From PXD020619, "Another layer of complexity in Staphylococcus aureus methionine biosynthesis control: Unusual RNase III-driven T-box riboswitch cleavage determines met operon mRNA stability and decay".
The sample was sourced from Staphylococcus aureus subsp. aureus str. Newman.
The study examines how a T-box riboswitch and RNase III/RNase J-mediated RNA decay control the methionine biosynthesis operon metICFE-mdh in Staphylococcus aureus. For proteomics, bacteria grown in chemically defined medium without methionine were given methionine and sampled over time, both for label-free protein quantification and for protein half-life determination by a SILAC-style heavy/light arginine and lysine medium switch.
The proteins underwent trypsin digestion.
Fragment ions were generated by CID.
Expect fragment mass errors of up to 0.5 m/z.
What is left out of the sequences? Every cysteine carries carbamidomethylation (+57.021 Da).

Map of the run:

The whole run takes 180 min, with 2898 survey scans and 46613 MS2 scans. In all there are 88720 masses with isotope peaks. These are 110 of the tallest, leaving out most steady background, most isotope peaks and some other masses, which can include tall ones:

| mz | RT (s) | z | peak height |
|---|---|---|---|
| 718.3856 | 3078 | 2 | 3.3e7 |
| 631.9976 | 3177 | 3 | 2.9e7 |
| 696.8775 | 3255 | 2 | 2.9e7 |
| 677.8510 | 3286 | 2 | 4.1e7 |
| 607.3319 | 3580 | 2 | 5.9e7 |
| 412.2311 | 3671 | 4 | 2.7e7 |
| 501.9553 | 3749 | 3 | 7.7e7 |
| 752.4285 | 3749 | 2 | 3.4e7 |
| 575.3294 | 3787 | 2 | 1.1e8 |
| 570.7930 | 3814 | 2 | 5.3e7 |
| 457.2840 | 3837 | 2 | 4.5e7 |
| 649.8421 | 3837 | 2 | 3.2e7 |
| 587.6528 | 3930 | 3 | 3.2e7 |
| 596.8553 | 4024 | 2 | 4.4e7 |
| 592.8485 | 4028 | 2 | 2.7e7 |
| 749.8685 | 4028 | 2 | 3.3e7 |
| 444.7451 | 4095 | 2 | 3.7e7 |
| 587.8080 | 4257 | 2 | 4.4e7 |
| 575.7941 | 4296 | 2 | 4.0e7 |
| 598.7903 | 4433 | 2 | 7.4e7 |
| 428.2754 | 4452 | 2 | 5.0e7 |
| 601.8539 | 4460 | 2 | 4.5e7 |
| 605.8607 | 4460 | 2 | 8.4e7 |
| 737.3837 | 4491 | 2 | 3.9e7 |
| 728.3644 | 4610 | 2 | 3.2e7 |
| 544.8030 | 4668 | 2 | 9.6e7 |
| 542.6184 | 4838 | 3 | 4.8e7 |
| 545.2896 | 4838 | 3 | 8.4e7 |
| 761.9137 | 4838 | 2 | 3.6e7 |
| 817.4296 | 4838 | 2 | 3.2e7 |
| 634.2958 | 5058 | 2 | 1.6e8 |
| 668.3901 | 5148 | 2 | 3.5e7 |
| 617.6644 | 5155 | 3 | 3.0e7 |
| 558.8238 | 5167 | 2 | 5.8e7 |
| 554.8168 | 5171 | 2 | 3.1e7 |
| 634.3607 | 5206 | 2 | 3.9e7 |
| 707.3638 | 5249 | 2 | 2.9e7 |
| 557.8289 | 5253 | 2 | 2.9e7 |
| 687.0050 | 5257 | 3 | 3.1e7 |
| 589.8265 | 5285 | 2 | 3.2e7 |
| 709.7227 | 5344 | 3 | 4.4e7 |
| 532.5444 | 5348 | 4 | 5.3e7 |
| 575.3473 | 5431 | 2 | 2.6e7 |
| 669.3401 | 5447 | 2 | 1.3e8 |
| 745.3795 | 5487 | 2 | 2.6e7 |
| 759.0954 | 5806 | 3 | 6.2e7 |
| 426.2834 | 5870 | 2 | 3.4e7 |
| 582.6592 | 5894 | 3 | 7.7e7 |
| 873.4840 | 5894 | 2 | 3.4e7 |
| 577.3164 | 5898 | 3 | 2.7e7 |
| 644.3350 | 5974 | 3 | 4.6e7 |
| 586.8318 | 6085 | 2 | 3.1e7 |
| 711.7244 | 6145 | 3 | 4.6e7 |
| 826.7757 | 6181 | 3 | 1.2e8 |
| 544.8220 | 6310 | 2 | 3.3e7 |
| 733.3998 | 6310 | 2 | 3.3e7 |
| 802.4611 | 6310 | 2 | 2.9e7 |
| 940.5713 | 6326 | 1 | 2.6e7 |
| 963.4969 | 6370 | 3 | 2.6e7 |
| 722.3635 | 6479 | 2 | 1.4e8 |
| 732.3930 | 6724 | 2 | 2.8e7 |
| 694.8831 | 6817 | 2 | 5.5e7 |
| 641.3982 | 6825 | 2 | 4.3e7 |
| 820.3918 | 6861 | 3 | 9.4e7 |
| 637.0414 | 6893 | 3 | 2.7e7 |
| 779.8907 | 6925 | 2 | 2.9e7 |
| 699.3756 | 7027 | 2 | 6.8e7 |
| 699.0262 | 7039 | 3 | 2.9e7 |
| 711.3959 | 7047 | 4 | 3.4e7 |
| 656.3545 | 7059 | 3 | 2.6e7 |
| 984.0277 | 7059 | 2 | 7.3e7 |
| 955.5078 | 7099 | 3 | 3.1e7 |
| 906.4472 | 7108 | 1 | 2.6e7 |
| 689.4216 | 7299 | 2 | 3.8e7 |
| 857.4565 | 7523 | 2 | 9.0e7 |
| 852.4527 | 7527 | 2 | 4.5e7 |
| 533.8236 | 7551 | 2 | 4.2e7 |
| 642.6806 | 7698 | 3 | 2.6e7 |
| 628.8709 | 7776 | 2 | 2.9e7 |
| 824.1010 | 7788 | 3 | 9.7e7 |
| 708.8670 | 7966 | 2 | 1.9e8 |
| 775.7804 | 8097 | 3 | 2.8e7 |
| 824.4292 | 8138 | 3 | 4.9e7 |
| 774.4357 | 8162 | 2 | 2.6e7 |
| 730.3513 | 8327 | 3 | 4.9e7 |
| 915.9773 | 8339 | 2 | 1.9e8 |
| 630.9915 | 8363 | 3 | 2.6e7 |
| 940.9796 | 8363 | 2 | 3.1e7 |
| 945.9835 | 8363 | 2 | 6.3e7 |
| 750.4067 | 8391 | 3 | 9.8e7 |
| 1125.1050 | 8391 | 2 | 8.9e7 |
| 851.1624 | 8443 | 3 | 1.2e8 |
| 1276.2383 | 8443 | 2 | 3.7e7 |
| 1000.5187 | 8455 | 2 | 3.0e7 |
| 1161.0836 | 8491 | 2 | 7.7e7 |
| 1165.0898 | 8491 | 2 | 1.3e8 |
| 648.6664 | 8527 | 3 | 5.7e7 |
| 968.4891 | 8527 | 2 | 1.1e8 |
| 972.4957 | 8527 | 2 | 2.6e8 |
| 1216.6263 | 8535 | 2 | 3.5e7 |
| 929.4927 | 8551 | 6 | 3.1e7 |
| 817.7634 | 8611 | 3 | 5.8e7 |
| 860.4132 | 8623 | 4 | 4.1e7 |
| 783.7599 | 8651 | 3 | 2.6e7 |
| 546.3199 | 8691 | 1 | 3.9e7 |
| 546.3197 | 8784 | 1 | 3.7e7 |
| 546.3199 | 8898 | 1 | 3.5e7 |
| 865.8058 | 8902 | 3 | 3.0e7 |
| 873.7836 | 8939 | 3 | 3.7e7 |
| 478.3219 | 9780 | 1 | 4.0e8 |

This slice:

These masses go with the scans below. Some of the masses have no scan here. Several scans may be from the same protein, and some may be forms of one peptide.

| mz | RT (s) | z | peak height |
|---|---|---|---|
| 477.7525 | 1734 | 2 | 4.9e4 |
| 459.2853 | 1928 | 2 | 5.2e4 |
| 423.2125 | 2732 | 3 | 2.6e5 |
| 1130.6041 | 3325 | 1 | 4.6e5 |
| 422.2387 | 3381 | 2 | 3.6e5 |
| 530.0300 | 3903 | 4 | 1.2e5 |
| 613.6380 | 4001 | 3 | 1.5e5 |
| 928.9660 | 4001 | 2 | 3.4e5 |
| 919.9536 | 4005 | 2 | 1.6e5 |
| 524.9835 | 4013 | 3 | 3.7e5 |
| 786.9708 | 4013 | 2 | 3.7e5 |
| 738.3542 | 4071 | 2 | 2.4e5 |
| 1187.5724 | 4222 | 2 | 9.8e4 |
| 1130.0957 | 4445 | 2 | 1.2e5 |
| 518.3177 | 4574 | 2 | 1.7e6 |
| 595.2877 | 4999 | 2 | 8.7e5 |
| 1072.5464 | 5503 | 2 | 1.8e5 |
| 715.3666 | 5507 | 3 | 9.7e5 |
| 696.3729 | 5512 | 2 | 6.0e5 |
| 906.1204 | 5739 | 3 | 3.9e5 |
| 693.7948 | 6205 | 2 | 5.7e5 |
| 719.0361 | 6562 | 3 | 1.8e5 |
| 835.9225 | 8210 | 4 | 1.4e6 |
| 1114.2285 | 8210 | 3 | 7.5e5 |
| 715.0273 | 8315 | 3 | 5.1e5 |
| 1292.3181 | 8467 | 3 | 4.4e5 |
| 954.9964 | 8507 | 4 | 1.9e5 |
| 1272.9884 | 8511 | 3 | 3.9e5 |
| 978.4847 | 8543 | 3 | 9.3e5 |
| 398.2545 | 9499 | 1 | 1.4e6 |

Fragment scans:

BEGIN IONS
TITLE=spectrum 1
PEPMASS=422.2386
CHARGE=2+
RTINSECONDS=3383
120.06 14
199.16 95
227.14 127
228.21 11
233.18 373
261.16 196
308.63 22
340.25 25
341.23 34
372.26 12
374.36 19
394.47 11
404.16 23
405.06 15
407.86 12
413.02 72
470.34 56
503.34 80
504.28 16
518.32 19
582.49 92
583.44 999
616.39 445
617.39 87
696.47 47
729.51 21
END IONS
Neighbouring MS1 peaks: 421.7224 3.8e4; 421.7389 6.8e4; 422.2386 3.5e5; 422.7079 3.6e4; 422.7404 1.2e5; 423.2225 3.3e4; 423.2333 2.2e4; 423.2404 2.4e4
Candidate sequences:
* FILEGEK[Label:13C(6)15N(2)] [very strong, 98%]
From: Proline--tRNA ligase (proS, A6QGG3)
Peak annotations:
y3 341.23
y4 470.34
y5 583.44
y6 696.47
b2 261.16
b4 503.34
a2 233.18
b4 M+1 504.28

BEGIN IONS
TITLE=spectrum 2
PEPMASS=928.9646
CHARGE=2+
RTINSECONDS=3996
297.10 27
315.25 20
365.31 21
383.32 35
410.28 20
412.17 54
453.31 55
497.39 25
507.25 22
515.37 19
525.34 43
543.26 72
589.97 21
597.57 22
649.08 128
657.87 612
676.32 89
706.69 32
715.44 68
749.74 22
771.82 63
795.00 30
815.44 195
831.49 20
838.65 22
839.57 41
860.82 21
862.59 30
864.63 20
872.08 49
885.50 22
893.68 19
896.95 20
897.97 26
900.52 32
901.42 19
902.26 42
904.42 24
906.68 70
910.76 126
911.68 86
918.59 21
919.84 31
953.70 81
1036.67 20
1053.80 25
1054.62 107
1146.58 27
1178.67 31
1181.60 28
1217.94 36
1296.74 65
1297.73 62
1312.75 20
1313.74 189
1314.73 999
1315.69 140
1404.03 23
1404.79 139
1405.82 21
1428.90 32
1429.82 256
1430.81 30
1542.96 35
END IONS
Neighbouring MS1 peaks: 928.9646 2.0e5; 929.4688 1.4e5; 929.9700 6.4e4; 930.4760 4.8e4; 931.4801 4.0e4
Candidate sequences:
* GGISIDPYTNYGR[Label:13C(6)15N(4)]PNSK[Label:13C(6)15N(2)] [very strong, 99%]
From: NADPH-dependent 7-cyano-7-deazaguanine reductase (queF, A6QF37)
Peak annotations:
y4 453.31
y6 676.32
y7 839.57
y8 953.70
y9 1054.62
y11 1314.73
y11²⁺ 657.87
y12 1429.82
y12²⁺ 715.44
y13 1542.96
y14²⁺ 815.44
y15²⁺ 872.08
y16²⁺ 900.52
b4 315.25
b6 543.26
b9 904.42
b11 1181.60
b13 1404.79
y9-H2O 1036.67
y11-H2O 1296.74
y11-H2O²⁺ 649.08
b5-H2O 410.28
b6-H2O 525.34
a6 515.37
y11 M+1 1315.69
b13 M+1 1405.82
y12 M+1 1430.81

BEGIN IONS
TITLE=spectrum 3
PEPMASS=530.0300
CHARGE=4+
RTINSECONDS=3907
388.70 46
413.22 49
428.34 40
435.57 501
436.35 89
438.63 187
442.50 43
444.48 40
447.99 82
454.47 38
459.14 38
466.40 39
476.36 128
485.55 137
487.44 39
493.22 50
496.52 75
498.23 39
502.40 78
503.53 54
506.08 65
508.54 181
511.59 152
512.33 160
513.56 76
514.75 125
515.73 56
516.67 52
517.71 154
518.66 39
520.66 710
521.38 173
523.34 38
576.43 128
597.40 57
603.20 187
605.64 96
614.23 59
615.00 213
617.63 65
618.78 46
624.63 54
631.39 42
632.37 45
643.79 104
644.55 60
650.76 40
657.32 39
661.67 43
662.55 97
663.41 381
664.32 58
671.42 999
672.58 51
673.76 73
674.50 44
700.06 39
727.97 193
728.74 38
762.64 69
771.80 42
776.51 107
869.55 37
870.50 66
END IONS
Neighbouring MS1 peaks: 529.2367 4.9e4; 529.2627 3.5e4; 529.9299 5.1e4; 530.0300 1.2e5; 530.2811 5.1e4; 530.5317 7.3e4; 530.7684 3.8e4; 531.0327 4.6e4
Candidate sequences:
* DLK[Label:13C(6)15N(2)]LPEHHSYIISYNGSK[Label:13C(6)15N(2)] [weak, 60%]
From: Haloacid dehalogenase-like hydrolase (NWMN_1243, A0A0H3K7X2), if the peptide is right
Peak annotations:
y4 413.22
y5 576.43
y6 663.41
y7 776.51
b10²⁺ 615.00
b11²⁺ 671.42
b12²⁺ 727.97
y6 M+1 664.32

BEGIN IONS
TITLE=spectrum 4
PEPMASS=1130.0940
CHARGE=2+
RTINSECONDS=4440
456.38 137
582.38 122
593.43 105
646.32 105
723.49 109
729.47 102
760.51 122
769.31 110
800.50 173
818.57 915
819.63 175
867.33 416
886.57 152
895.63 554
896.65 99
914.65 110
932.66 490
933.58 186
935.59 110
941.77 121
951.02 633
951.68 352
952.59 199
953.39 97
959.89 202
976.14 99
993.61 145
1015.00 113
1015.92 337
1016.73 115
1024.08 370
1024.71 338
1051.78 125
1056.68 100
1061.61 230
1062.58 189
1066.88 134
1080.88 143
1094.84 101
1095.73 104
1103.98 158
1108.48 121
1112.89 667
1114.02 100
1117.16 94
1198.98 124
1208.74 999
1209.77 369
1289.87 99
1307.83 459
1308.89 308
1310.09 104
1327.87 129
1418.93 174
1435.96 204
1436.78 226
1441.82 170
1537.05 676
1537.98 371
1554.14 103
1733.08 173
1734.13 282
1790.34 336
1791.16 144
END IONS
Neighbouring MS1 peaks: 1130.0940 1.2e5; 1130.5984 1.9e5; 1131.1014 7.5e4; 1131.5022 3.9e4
Candidate sequences:
* VIEQGPVTQVFENPQHTVTK[Label:13C(6)15N(2)] [very strong, 99%]
From: ABC transporter ATP-binding protein (NWMN_0780, A0A0H3K7P8)
Peak annotations:
y4 456.38
y5 593.43
y7 818.57
y8 932.66
y9 1061.61
y10 1208.74
y11 1307.83
y12 1435.96
y13 1537.05
y13²⁺ 769.31
y15 1733.08
y15²⁺ 867.33
y16²⁺ 895.63
y17²⁺ 959.89
y18²⁺ 1024.08
y19²⁺ 1080.88
b7 723.49
b9 952.59
b10 1051.78
b12 1327.87
b13 1441.82
y7-H2O 800.50
y8-H2O 914.65
b9-NH3 935.59
y7 M+1 819.63
y8 M+1 933.58
y9 M+1 1062.58
y10 M+1 1209.77
y11 M+1 1308.89
y12 M+1 1436.78
y13 M+1 1537.98

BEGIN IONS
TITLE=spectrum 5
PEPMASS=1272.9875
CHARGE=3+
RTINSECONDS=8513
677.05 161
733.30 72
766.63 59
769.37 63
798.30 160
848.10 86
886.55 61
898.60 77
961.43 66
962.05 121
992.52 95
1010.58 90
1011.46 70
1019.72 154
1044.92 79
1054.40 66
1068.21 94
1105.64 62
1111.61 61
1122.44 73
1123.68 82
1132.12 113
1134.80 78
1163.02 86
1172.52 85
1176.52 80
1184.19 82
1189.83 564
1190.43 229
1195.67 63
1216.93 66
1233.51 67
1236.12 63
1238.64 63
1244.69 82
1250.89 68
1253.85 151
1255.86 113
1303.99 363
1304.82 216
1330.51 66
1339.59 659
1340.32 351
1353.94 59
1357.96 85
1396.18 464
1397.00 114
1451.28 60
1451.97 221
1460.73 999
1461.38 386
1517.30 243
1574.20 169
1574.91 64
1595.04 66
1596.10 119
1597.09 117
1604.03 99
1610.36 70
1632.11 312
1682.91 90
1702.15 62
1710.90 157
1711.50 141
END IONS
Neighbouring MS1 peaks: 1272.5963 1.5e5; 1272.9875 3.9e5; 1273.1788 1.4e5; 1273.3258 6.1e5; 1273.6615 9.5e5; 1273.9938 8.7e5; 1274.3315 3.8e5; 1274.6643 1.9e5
Candidate sequences:
* SYFGTDNIELATQDEIVNLVGANPGSLGPVIDKEIK [strong, 90%]
From: Proline--tRNA ligase (proS, A6QGG3)
Peak annotations:
y10 1111.61
y12 1255.86
y13²⁺ 677.05
y16 1595.04
y19²⁺ 961.43
y20²⁺ 1010.58
y25²⁺ 1303.99
y26²⁺ 1339.59
y27²⁺ 1396.18
y28²⁺ 1460.73
y29²⁺ 1517.30
y30²⁺ 1574.20
y33²⁺ 1710.90
b8 898.60
b22²⁺ 1176.52
b26²⁺ 1353.94
y28-H2O²⁺ 1451.28

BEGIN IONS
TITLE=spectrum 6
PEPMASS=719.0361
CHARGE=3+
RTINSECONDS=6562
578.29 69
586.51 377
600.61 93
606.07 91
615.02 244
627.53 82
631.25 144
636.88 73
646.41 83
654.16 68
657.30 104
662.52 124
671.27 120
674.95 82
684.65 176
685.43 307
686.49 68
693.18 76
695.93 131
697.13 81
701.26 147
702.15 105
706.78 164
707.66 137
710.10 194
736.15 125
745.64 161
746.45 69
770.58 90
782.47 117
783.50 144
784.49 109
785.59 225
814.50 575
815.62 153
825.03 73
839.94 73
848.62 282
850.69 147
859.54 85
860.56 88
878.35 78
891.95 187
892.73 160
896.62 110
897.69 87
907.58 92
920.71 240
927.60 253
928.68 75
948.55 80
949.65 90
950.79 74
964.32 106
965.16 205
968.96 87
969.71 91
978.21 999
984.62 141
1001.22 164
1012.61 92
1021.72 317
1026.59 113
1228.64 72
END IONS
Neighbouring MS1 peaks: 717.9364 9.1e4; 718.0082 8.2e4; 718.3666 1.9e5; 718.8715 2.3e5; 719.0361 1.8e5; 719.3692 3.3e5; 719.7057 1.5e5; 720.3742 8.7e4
Candidate sequences:
* LSDGSGVAHFAEGIEVGQVFK[Label:13C(6)15N(2)] [very strong, 99%]
From: Proline--tRNA ligase (proS, A6QGG3)
Peak annotations:
y6 685.43
y7 814.50
y8 927.60
y9 984.62
y14²⁺ 770.58
y16²⁺ 848.62
y17²⁺ 891.95
y18²⁺ 920.71
y19²⁺ 978.21
y20²⁺ 1021.72
b13 1228.64
b13²⁺ 615.02
b15²⁺ 736.15
b16²⁺ 785.59
b20²⁺ 1001.22
b14-H2O²⁺ 662.52
b12²⁺ or y5 586.51
y6 M+1 686.49
y7 M+1 815.62
y8 M+1 928.68

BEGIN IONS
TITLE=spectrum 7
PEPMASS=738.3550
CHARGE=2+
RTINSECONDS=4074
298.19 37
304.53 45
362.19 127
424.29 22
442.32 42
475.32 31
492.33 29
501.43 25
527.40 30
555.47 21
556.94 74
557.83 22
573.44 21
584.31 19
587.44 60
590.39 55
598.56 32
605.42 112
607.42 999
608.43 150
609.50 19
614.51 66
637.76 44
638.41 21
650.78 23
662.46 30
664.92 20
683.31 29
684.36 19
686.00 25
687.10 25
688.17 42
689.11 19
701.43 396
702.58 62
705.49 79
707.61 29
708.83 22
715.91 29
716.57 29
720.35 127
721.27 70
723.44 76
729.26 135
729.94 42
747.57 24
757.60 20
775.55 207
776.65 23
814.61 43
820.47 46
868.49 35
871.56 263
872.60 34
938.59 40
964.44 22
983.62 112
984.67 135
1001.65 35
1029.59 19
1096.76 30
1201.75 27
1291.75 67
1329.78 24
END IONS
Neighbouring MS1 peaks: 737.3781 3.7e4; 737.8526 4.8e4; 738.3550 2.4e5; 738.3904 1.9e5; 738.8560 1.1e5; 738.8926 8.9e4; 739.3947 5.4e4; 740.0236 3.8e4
Candidate sequences:
* FDVLYDDR[Label:13C(6)15N(4)]QER[Label:13C(6)15N(4)] [very strong, 99%]
From: Proline--tRNA ligase (proS, A6QGG3)
Peak annotations:
y3 442.32
y4 608.43
y5 723.44
y7 1001.65
y7²⁺ 501.43
y9²⁺ 607.42
y10²⁺ 664.92
b3 362.19
b4 475.32
b5 638.41
b7 868.49
b10 1291.75
y3-H2O 424.29
y4-H2O 590.39
y5-H2O 705.49
y6-H2O 820.47
y7-H2O 983.62
precursor-H2O²⁺ 729.26
y4 M+1 609.50

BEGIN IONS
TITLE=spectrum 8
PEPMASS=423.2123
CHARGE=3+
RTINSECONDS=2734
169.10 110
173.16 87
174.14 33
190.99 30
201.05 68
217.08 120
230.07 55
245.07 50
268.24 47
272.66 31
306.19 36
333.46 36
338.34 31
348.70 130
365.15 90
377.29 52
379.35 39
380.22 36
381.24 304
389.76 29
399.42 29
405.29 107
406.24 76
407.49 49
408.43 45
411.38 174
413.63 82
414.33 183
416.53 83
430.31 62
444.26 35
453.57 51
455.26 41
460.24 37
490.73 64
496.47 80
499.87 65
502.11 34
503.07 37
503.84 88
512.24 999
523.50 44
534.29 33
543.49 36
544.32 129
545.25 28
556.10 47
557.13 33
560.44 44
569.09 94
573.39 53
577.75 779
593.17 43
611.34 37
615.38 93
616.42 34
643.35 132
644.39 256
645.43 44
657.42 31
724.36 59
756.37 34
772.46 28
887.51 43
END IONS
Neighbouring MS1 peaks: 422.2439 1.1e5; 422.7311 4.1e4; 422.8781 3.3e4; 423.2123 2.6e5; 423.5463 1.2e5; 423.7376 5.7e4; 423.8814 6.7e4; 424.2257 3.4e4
Candidate sequences:
* LMNHDLYPEK[Label:13C(6)15N(2)] [very strong, 99%]
From: NADPH-dependent 7-cyano-7-deazaguanine reductase (queF, A6QF37)
Peak annotations:
y3 381.24
y4 544.32
y5 657.42
y6 772.46
y7²⁺ 455.26
y8²⁺ 512.24
y9²⁺ 577.75
b2 245.07
b5 611.34
b5²⁺ 306.19
b6 724.36
b7 887.51
b7²⁺ 444.26
y9-H2O²⁺ 569.09
a2 217.08
y4 M+1 545.25

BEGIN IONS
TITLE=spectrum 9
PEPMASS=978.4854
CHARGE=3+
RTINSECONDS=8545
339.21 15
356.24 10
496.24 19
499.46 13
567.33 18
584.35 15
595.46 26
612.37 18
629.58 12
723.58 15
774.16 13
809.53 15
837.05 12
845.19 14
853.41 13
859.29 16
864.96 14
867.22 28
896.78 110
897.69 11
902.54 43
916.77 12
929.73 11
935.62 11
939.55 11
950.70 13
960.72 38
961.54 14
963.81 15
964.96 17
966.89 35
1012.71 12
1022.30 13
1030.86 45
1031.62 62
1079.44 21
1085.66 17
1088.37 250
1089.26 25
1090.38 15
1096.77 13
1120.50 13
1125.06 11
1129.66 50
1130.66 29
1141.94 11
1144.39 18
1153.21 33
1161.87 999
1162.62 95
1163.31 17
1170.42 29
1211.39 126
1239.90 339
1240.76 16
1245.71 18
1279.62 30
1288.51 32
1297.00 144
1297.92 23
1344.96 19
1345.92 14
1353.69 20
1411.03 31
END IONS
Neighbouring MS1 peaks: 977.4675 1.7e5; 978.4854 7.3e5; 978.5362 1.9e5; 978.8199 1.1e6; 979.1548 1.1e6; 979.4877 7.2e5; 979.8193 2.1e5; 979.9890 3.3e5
Candidate sequences:
* IDLNGVFNDNVDATTSKPFFLEFMAK [very strong, 99%]
From: Haloacid dehalogenase-like hydrolase (NWMN_1243, A0A0H3K7X2)
Peak annotations:
y9 1129.66
y15²⁺ 867.22
y18²⁺ 1030.86
y19²⁺ 1088.37
y20²⁺ 1161.87
y21²⁺ 1211.39
y22²⁺ 1239.90
y23²⁺ 1297.00
y24³⁺ 902.54
y25²⁺ 1411.03
y24-H2O³⁺ or y24-NH3³⁺ 896.78
y9 M+1 1130.66

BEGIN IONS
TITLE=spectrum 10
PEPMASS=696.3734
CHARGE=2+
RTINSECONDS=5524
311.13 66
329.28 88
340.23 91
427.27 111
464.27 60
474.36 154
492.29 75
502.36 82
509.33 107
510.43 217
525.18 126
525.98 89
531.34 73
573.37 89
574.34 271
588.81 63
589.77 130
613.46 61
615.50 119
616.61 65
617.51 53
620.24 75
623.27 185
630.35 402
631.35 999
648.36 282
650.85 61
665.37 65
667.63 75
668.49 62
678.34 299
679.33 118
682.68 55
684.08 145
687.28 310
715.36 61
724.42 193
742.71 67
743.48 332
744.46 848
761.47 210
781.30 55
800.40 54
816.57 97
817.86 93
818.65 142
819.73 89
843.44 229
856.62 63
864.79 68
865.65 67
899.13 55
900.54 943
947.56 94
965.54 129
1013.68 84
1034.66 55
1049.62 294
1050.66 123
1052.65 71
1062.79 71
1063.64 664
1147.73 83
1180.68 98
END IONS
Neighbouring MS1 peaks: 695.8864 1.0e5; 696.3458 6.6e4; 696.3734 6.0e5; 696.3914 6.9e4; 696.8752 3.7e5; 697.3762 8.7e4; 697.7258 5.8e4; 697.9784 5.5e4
Candidate sequences:
* AGSIYGVIGFSGAGK[Label:13C(6)15N(2)] [very strong, 99%]
From: ABC transporter ATP-binding protein (NWMN_0780, A0A0H3K7P8)
Peak annotations:
y4 340.23
y5 427.27
y6 574.34
y7 631.35
y8 744.46
y9 843.44
y10 900.54
y11 1063.64
y12²⁺ 588.81
b4 329.28
b5 492.29
b7 648.36
b8 761.47
b10 965.54
b11 1052.65
b13 1180.68
y7-H2O 613.46
b4-H2O 311.13
b5-H2O 474.36
b6-H2O 531.34
b7-H2O 630.35
b8-H2O 743.48
b9-H2O 800.40
b10-H2O 947.56
b11-H2O 1034.66
a5 464.27
precursor-H2O²⁺ 687.28

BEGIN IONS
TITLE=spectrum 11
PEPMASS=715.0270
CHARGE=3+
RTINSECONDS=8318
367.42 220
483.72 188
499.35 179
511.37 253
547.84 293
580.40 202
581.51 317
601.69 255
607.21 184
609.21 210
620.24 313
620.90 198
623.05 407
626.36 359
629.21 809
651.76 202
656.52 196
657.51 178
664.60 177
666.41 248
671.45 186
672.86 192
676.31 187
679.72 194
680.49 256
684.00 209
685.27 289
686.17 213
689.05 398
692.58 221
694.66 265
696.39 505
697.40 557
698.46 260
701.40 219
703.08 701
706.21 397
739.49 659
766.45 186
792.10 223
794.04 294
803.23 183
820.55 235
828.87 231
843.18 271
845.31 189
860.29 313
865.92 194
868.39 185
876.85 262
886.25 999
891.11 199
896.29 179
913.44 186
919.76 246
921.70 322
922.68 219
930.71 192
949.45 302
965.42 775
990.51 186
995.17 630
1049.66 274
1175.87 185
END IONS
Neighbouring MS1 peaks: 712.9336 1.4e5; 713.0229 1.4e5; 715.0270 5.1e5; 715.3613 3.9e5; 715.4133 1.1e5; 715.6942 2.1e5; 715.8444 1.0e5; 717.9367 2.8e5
Candidate sequences:
* VNSWK[Label:13C(6)15N(2)]DVEQYFLDNIEK[Label:13C(6)15N(2)] [very strong, 99%]
From: Putative 5'(3')-deoxyribonucleotidase (SAV0725, P66840)
Peak annotations:
y4 511.37
y5 626.36
y6 739.49
y7 886.25
y8 1049.66
y13²⁺ 828.87
y15²⁺ 965.42
b8²⁺ 483.72
b9²⁺ 547.84
b10²⁺ 629.21
b11²⁺ 703.08
b15²⁺ 930.71
b16²⁺ 995.17
b15-H2O²⁺ or y14²⁺ 921.70

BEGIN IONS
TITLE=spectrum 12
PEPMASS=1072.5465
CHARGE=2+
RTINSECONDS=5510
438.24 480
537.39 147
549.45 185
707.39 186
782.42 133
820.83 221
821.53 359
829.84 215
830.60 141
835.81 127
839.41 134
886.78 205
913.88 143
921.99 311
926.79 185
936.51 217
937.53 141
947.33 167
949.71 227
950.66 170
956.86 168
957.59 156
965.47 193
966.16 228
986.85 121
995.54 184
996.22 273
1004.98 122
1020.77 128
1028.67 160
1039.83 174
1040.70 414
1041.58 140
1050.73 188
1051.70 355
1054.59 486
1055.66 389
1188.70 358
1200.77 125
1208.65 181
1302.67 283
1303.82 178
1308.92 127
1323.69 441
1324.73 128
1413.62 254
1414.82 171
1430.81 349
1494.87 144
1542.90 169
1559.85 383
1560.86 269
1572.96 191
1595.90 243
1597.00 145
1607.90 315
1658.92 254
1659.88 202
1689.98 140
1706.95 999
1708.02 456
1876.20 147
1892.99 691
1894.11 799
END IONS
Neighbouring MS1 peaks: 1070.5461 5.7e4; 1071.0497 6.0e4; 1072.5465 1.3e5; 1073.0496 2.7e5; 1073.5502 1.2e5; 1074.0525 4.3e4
Candidate sequences:
* TLSAIVEQNHDDNGIVWPK[Label:13C(6)15N(2)] [very strong, 99%]
From: Proline--tRNA ligase (proS, A6QGG3)
Peak annotations:
y3 438.24
y4 537.39
y7 821.53
y8 936.51
y9 1051.70
y10 1188.70
y11 1302.67
y12 1430.81
y13 1559.85
y14 1658.92
y15²⁺ 886.78
y16²⁺ 921.99
b11 1208.65
b12 1323.69
b14 1494.87
b15 1607.90
b16 1706.95
b17 1892.99
y13-NH3 1542.90
b16-NH3 1689.98
y8 M+1 937.53
y11 M+1 1303.82
b12 M+1 1324.73
y13 M+1 1560.86
y14 M+1 1659.88
b16 M+1 1708.02
b17 M+1 1894.11

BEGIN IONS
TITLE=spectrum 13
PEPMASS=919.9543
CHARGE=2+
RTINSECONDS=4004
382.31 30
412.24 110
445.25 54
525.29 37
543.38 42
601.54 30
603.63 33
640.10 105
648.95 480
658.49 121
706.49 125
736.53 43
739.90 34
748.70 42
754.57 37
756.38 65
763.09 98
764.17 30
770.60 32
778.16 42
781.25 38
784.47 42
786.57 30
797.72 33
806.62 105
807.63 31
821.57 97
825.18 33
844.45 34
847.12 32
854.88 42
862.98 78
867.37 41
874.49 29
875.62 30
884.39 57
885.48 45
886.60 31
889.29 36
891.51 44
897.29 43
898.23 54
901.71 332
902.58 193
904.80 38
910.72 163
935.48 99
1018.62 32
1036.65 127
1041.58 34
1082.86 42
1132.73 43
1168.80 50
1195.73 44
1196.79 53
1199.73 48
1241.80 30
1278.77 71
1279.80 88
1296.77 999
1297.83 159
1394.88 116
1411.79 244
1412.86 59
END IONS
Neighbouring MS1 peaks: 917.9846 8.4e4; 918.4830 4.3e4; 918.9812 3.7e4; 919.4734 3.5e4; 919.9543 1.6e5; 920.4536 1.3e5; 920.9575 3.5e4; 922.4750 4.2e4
Relative to scan 2, this peptide measures about 18.02 Da lighter. The peaks in common include scan 2's b6. Moved by the same mass: that scan's y6 to 658.49, y7 to 821.57, y8 to 935.48, y9 to 1036.65, y11 to 1296.77.
Candidate sequences:
* GGISIDPYTNYGRPNSK [very strong, 99%]
From: NADPH-dependent 7-cyano-7-deazaguanine reductase (queF, A6QF37)
Peak annotations:
y4 445.25
y5 601.54
y6 658.49
y7 821.57
y8 935.48
y9 1036.65
y10 1199.73
y11 1296.77
y11²⁺ 648.95
y12 1411.79
y12²⁺ 706.49
y13²⁺ 763.09
y14²⁺ 806.62
b6 543.38
b13 1394.88
y11-H2O 1278.77
y11-NH3 1279.80
y11-H2O²⁺ 640.10
b6-H2O 525.29
y11 M+1 1297.83
y12 M+1 1412.86

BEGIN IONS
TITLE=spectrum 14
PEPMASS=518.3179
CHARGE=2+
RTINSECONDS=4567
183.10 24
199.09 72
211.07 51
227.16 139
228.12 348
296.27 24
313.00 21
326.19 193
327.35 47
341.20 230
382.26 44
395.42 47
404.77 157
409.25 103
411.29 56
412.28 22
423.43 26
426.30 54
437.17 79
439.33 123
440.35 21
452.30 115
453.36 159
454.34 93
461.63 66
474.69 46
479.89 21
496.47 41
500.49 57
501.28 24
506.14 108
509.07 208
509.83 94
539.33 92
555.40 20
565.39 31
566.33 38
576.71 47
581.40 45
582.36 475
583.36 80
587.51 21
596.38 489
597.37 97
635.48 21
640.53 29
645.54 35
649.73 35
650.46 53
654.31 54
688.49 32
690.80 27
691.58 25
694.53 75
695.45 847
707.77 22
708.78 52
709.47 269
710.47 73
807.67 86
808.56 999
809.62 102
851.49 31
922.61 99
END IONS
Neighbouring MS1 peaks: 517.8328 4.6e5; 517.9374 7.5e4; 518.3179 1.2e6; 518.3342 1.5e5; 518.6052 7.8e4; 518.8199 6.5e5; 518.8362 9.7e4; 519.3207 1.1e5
Candidate sequences:
* INILEANIK[Label:13C(6)15N(2)] [very strong, 99%]
From: ABC transporter ATP-binding protein (NWMN_0780, A0A0H3K7P8)
Peak annotations:
y3 382.26
y4 453.36
y4²⁺ 227.16
y5 582.36
y6 695.45
y7 808.56
y7²⁺ 404.77
y8 922.61
b2 228.12
b3 341.20
b4 454.34
b2-NH3 211.07
b5-NH3 566.33
a4 426.30
a5 555.40
y7 M+1 809.62

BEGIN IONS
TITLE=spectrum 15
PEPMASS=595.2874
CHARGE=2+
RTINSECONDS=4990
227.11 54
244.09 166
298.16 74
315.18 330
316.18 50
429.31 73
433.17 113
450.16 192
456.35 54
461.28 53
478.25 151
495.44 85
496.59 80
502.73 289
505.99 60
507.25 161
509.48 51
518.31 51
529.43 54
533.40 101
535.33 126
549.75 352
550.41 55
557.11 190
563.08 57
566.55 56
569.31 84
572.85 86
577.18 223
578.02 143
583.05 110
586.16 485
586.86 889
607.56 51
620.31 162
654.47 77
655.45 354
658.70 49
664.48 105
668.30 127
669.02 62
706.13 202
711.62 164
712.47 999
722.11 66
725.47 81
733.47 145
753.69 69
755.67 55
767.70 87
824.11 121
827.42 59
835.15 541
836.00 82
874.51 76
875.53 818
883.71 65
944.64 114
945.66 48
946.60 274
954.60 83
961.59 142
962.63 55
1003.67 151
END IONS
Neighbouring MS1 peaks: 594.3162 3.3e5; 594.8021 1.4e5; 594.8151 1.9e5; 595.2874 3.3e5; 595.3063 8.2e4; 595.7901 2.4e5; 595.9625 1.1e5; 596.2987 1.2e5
Candidate sequences:
* WGAYGPELMR[Label:13C(6)15N(4)] [very strong, 99%]
From: Proline--tRNA ligase (proS, A6QGG3)
Peak annotations:
y3 429.31
y5 655.45
y6 712.47
y7 875.53
y8 946.60
y9 1003.67
b2 244.09
b3 315.18
b4 478.25
b5 535.33
b8 874.51
b4-NH3 461.28
b5-NH3 518.31
precursor-H2O²⁺ 586.16

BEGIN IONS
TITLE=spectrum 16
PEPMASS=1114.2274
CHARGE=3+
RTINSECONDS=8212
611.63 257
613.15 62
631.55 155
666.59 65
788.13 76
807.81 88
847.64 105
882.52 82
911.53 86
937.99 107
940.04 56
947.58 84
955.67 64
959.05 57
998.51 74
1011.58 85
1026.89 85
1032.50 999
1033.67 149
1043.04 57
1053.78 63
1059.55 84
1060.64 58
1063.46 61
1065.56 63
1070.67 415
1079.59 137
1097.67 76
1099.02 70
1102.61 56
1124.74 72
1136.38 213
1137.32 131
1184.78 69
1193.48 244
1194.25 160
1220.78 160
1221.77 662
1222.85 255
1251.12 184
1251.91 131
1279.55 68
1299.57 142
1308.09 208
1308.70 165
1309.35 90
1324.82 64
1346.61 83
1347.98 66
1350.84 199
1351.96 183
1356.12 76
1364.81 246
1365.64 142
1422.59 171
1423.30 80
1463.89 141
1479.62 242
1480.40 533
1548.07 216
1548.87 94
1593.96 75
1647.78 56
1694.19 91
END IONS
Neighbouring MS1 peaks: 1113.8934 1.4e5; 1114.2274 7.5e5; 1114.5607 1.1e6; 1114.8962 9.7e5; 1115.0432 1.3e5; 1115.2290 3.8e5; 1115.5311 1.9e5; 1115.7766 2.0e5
Candidate sequences:
* FVK[Label:13C(6)15N(2)]DDLNDDFETSLTELEPLEK[Label:13C(6)15N(2)]DAYIVR[Label:13C(6)15N(4)] [very strong, 99%]
From: ABC transporter ATP-binding protein (NWMN_0780, A0A0H3K7P8)
Peak annotations:
y5 631.55
y7 882.52
y8 1011.58
y9 1124.74
y10 1221.77
y10²⁺ 611.63
y11 1350.84
y12 1463.89
y14²⁺ 847.64
y16²⁺ 947.58
y19²⁺ 1136.38
y21²⁺ 1251.12
y22²⁺ 1308.09
y23²⁺ 1364.81
y24²⁺ 1422.59
y25²⁺ 1479.62
y26²⁺ 1548.07
y26³⁺ 1032.50
b8 955.67
b9 1070.67
b11 1346.61
b14 1647.78
y18-H2O²⁺ 1053.78
y20-H2O²⁺ 1184.78
y10 M+1 1222.85
y11 M+1 1351.96

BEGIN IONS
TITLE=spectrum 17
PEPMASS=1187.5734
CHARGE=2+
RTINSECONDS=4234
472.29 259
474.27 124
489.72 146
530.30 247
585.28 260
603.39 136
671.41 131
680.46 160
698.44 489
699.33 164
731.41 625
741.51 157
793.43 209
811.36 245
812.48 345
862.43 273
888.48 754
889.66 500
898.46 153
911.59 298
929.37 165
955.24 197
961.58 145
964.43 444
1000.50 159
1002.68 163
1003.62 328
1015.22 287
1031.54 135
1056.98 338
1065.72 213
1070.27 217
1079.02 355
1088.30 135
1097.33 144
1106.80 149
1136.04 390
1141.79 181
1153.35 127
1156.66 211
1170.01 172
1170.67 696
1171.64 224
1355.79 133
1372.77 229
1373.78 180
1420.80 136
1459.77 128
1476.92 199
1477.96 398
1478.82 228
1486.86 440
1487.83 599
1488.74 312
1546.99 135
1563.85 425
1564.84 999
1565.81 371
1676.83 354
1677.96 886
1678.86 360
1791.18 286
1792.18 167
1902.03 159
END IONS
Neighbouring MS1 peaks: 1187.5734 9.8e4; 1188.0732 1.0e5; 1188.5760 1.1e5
Candidate sequences:
* SMGATHIISGGQTMNPSTEDIVK [very strong, 99%]
From: Uncharacterized protein SAV1226 (SAV1226, Q99UP2)
Peak annotations:
y4 474.27
y5 603.39
y8 888.48
y9 1002.68
y14 1476.92
y15 1563.85
y16 1676.83
y18²⁺ 964.43
y21²⁺ 1079.02
b6 585.28
b7 698.44
b8 811.36
b9 898.46
b14 1372.77
b15 1486.86
y14-NH3 1459.77
b7-H2O 680.46
b8-H2O 793.43
b14-NH3 1355.79
y18-H2O²⁺ or b10 955.24
b7 M+1 699.33
y8 M+1 889.66
b14 M+1 1373.78

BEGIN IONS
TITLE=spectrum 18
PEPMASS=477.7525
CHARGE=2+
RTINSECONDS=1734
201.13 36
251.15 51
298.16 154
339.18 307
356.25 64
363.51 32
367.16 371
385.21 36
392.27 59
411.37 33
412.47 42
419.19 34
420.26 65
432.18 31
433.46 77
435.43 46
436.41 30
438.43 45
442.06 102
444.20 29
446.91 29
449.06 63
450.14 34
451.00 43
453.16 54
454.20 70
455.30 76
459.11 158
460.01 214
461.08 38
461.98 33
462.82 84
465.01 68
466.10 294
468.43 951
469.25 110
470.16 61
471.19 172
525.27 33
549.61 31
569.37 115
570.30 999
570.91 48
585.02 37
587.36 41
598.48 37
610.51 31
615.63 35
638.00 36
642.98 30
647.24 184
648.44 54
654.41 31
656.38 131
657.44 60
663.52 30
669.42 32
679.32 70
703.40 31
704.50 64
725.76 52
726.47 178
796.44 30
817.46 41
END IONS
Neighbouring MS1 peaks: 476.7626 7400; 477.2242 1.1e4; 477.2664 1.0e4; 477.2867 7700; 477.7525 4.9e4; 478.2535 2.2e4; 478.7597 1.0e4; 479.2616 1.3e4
Candidate sequences:
* EVGVVDSGGK[Label:13C(6)15N(2)] [very strong, 99%]
From: Uncharacterized protein SAV1226 (SAV1226, Q99UP2)
Peak annotations:
y4 356.25
y5 471.19
y6 570.30
y7 669.42
y8 726.47
b4 385.21
y3-H2O 251.15
y4-NH3 339.18
y5-NH3 454.20
b4-H2O 367.16
b5-H2O 466.10
a2 201.13
precursor-H2O²⁺ 468.43

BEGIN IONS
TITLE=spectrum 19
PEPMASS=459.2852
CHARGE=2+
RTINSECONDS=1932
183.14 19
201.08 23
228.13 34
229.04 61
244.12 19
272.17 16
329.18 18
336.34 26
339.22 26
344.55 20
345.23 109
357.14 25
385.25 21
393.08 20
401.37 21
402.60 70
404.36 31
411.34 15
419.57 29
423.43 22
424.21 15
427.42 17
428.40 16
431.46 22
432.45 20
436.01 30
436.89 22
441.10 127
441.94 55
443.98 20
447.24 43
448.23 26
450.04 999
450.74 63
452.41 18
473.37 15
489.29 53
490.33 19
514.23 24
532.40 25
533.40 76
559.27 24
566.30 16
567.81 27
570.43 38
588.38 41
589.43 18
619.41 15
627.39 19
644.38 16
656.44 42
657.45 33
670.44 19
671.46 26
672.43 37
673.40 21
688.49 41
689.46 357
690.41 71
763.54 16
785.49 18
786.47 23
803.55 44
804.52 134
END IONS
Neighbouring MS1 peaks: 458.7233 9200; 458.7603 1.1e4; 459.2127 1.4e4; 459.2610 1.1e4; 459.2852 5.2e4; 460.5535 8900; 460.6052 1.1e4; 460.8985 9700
Candidate sequences:
* IDGVEIK[Label:13C(6)15N(2)]K[Label:13C(6)15N(2)] [very strong, 99%]
From: Uncharacterized protein SAV1226 (SAV1226, Q99UP2)
Peak annotations:
y3 404.36
y4 533.40
y6 689.46
y6²⁺ 345.23
y7 804.52
b4 385.25
b5 514.23
y6-H2O 671.46
y6-NH3 672.43
y7-H2O 786.47
a2 201.08
precursor-H2O²⁺ 450.04
y6-NH3 M+1 673.40
y6 M+1 690.41

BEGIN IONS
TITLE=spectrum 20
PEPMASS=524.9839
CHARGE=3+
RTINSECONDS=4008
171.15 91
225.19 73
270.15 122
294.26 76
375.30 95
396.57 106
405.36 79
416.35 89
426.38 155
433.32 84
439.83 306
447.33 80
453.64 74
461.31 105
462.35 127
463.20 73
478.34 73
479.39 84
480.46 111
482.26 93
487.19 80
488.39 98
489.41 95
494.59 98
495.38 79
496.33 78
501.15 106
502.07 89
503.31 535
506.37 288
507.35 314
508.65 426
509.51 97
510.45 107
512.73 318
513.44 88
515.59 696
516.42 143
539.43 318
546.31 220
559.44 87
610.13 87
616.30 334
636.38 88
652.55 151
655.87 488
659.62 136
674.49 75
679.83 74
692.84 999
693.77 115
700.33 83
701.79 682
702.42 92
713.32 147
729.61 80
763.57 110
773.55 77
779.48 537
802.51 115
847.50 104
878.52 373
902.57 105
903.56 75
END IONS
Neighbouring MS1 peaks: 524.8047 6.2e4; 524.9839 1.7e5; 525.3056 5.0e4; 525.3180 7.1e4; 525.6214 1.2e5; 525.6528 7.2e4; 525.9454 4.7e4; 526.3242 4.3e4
Candidate sequences:
* AVMK[Label:13C(6)15N(2)]PVEGTILTVAK[Label:13C(6)15N(2)] [very strong, 99%]
From: Uncharacterized protein SAV1226 (SAV1226, Q99UP2)
Peak annotations:
y4 426.38
y5 539.43
y6 652.55
y12²⁺ 636.38
y13²⁺ 702.42
b2 171.15
b7 763.57
b13²⁺ 674.49
b8-H2O 802.51
b9²⁺ or y9-H2O²⁺ 461.31

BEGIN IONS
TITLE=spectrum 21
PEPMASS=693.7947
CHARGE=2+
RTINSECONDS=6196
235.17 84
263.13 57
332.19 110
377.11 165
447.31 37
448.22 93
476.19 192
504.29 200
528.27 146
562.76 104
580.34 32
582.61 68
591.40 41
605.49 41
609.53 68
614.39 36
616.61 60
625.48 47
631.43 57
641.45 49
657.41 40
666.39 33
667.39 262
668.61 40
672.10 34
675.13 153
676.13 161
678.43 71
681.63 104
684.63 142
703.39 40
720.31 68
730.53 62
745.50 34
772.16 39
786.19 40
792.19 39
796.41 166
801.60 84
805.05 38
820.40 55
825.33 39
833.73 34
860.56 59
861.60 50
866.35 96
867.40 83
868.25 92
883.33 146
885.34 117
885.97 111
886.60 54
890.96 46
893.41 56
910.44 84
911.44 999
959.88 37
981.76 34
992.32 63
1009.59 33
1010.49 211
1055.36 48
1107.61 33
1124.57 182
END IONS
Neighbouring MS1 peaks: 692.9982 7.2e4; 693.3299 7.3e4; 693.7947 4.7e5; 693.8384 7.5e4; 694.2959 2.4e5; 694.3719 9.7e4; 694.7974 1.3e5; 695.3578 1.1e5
Candidate sequences:
* DFNVDEYGDFR[Label:13C(6)15N(4)] [very strong, 99%]
From: Proline--tRNA ligase (proS, A6QGG3)
Peak annotations:
y2 332.19
y3 447.31
y4 504.29
y5 667.39
y6 796.41
y7 911.44
y8 1010.49
y9 1124.57
y9²⁺ 562.76
b2 263.13
b3 377.11
b4 476.19
b5 591.40
b6 720.31
b7 883.33
b9 1055.36
y7-H2O 893.41
b6-NH3 703.39
b7-NH3 866.35
a2 235.17
a4 448.22
precursor-H2O²⁺ 684.63

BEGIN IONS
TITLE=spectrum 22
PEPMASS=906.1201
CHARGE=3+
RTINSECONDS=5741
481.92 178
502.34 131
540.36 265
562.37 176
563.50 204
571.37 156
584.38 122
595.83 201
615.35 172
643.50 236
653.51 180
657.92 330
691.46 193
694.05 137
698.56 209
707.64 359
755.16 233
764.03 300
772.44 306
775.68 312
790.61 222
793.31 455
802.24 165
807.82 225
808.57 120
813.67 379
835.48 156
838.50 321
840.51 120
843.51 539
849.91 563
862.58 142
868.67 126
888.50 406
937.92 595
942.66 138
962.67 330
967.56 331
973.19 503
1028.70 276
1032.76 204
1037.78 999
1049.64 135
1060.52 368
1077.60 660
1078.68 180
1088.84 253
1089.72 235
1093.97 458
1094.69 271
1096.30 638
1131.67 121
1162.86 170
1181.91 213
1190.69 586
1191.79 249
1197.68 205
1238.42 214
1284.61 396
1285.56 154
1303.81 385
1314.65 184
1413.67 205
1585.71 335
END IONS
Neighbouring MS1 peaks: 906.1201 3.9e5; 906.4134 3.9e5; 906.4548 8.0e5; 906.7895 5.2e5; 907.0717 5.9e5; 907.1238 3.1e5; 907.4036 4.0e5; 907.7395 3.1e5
Candidate sequences:
* MFNHLEAPTSGEVIIDGDHIGQLSK[Label:13C(6)15N(2)] [very strong, 99%]
From: ABC transporter ATP-binding protein (NWMN_0780, A0A0H3K7P8)
Peak annotations:
y5 540.36
y6 653.51
y7 790.61
y9 962.67
y9²⁺ 481.92
y10 1077.60
y11 1190.69
y11²⁺ 595.83
y12 1303.81
y16²⁺ 838.50
y18²⁺ 937.92
y19²⁺ 973.19
y20²⁺ 1037.78
y21²⁺ 1093.97
y22²⁺ 1162.86
y22³⁺ 775.68
y23³⁺ 813.67
y24³⁺ 862.58
b6 772.44
b7 843.51
b12 1314.65
b12²⁺ 657.92
b13 1413.67
b13²⁺ 707.64
b14²⁺ 764.03
b19²⁺ 1032.76
b22²⁺ 1181.91
b23²⁺ 1238.42
y20-H2O²⁺ 1028.70
b13-H2O²⁺ 698.56
b14-H2O²⁺ 755.16
a4 502.34
a5 615.35
y8-NH3 or y17²⁺ 888.50
y10 M+1 1078.68
y11 M+1 1191.79

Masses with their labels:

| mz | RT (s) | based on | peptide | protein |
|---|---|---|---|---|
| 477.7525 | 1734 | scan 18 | EVGVVDSGGK[Label:13C(6)15N(2)] | SAV1226 |
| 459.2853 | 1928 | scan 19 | IDGVEIK[Label:13C(6)15N(2)]K[Label:13C(6)15N(2)] | SAV1226 |
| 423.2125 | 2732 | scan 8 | LMNHDLYPEK[Label:13C(6)15N(2)] | queF |
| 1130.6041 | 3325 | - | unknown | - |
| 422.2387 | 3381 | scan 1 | FILEGEK[Label:13C(6)15N(2)] | proS |
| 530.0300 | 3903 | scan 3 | DLK[Label:13C(6)15N(2)]LPEHHSYIISYNGSK[Label:13C(6)15N(2)] (uncertain) | Haloacid dehalogenase-like hydrolase (A0A0H3K7X2), if the peptide is right |
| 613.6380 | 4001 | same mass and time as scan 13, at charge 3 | GGISIDPYTNYGRPNSK | queF |
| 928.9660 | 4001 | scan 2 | GGISIDPYTNYGR[Label:13C(6)15N(4)]PNSK[Label:13C(6)15N(2)] | queF |
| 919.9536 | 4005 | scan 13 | GGISIDPYTNYGRPNSK | queF |
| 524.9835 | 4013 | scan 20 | AVMK[Label:13C(6)15N(2)]PVEGTILTVAK[Label:13C(6)15N(2)] | SAV1226 |
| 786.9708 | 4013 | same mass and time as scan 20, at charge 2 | AVMK[Label:13C(6)15N(2)]PVEGTILTVAK[Label:13C(6)15N(2)] | SAV1226 |
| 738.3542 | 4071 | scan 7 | FDVLYDDR[Label:13C(6)15N(4)]QER[Label:13C(6)15N(4)] | proS |
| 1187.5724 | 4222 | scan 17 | SMGATHIISGGQTMNPSTEDIVK | SAV1226 |
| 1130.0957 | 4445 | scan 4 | VIEQGPVTQVFENPQHTVTK[Label:13C(6)15N(2)] | ABC transporter ATP-binding protein (A0A0H3K7P8) |
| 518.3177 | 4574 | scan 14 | INILEANIK[Label:13C(6)15N(2)] | ABC transporter ATP-binding protein (A0A0H3K7P8) |
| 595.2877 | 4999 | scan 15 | WGAYGPELMR[Label:13C(6)15N(4)] | proS |
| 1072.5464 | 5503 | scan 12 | TLSAIVEQNHDDNGIVWPK[Label:13C(6)15N(2)] | proS |
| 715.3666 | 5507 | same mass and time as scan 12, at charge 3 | TLSAIVEQNHDDNGIVWPK[Label:13C(6)15N(2)] | proS |
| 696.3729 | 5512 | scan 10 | AGSIYGVIGFSGAGK[Label:13C(6)15N(2)] | ABC transporter ATP-binding protein (A0A0H3K7P8) |
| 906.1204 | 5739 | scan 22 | MFNHLEAPTSGEVIIDGDHIGQLSK[Label:13C(6)15N(2)] | ABC transporter ATP-binding protein (A0A0H3K7P8) |
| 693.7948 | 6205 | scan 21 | DFNVDEYGDFR[Label:13C(6)15N(4)] | proS |
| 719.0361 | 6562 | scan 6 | LSDGSGVAHFAEGIEVGQVFK[Label:13C(6)15N(2)] | proS |
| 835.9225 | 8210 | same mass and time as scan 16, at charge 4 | FVK[Label:13C(6)15N(2)]DDLNDDFETSLTELEPLEK[Label:13C(6)15N(2)]DAYIVR[Label:13C(6)15N(4)] | ABC transporter ATP-binding protein (A0A0H3K7P8) |
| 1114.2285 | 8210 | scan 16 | FVK[Label:13C(6)15N(2)]DDLNDDFETSLTELEPLEK[Label:13C(6)15N(2)]DAYIVR[Label:13C(6)15N(4)] | ABC transporter ATP-binding protein (A0A0H3K7P8) |
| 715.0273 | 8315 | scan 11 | VNSWK[Label:13C(6)15N(2)]DVEQYFLDNIEK[Label:13C(6)15N(2)] | SAV0725 |
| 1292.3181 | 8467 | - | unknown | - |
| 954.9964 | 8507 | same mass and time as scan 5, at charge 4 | SYFGTDNIELATQDEIVNLVGANPGSLGPVIDKEIK | proS |
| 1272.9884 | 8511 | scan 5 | SYFGTDNIELATQDEIVNLVGANPGSLGPVIDKEIK | proS |
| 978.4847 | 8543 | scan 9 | IDLNGVFNDNVDATTSKPFFLEFMAK | Haloacid dehalogenase-like hydrolase (A0A0H3K7X2) |
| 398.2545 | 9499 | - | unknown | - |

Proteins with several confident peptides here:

- Scans 1, 5, 6, 7, 12, 15 and 21: 7 peptides of Proline--tRNA ligase (proS, A6QGG3). These scans cover residues 86-95, 307-342, 374-412, 447-465 and 499-509 of its 567 residues.
- Scans 2, 8 and 13: 2 peptides of NADPH-dependent 7-cyano-7-deazaguanine reductase (queF, A6QF37). These scans cover residues 128-144 and 153-162 of its 166 residues.
- Scans 4, 10, 14, 16 and 22: 5 peptides of ABC transporter ATP-binding protein (NWMN_0780, A0A0H3K7P8). These scans cover residues 30-44, 50-74, 219-238, 240-267 and 291-299 of its 341 residues.
- Scans 17, 18, 19 and 20: 4 peptides of Uncharacterized protein SAV1226 (SAV1226, Q99UP2). These scans cover residues 123-137, 180-189, 350-372 and 458-465 of its 548 residues.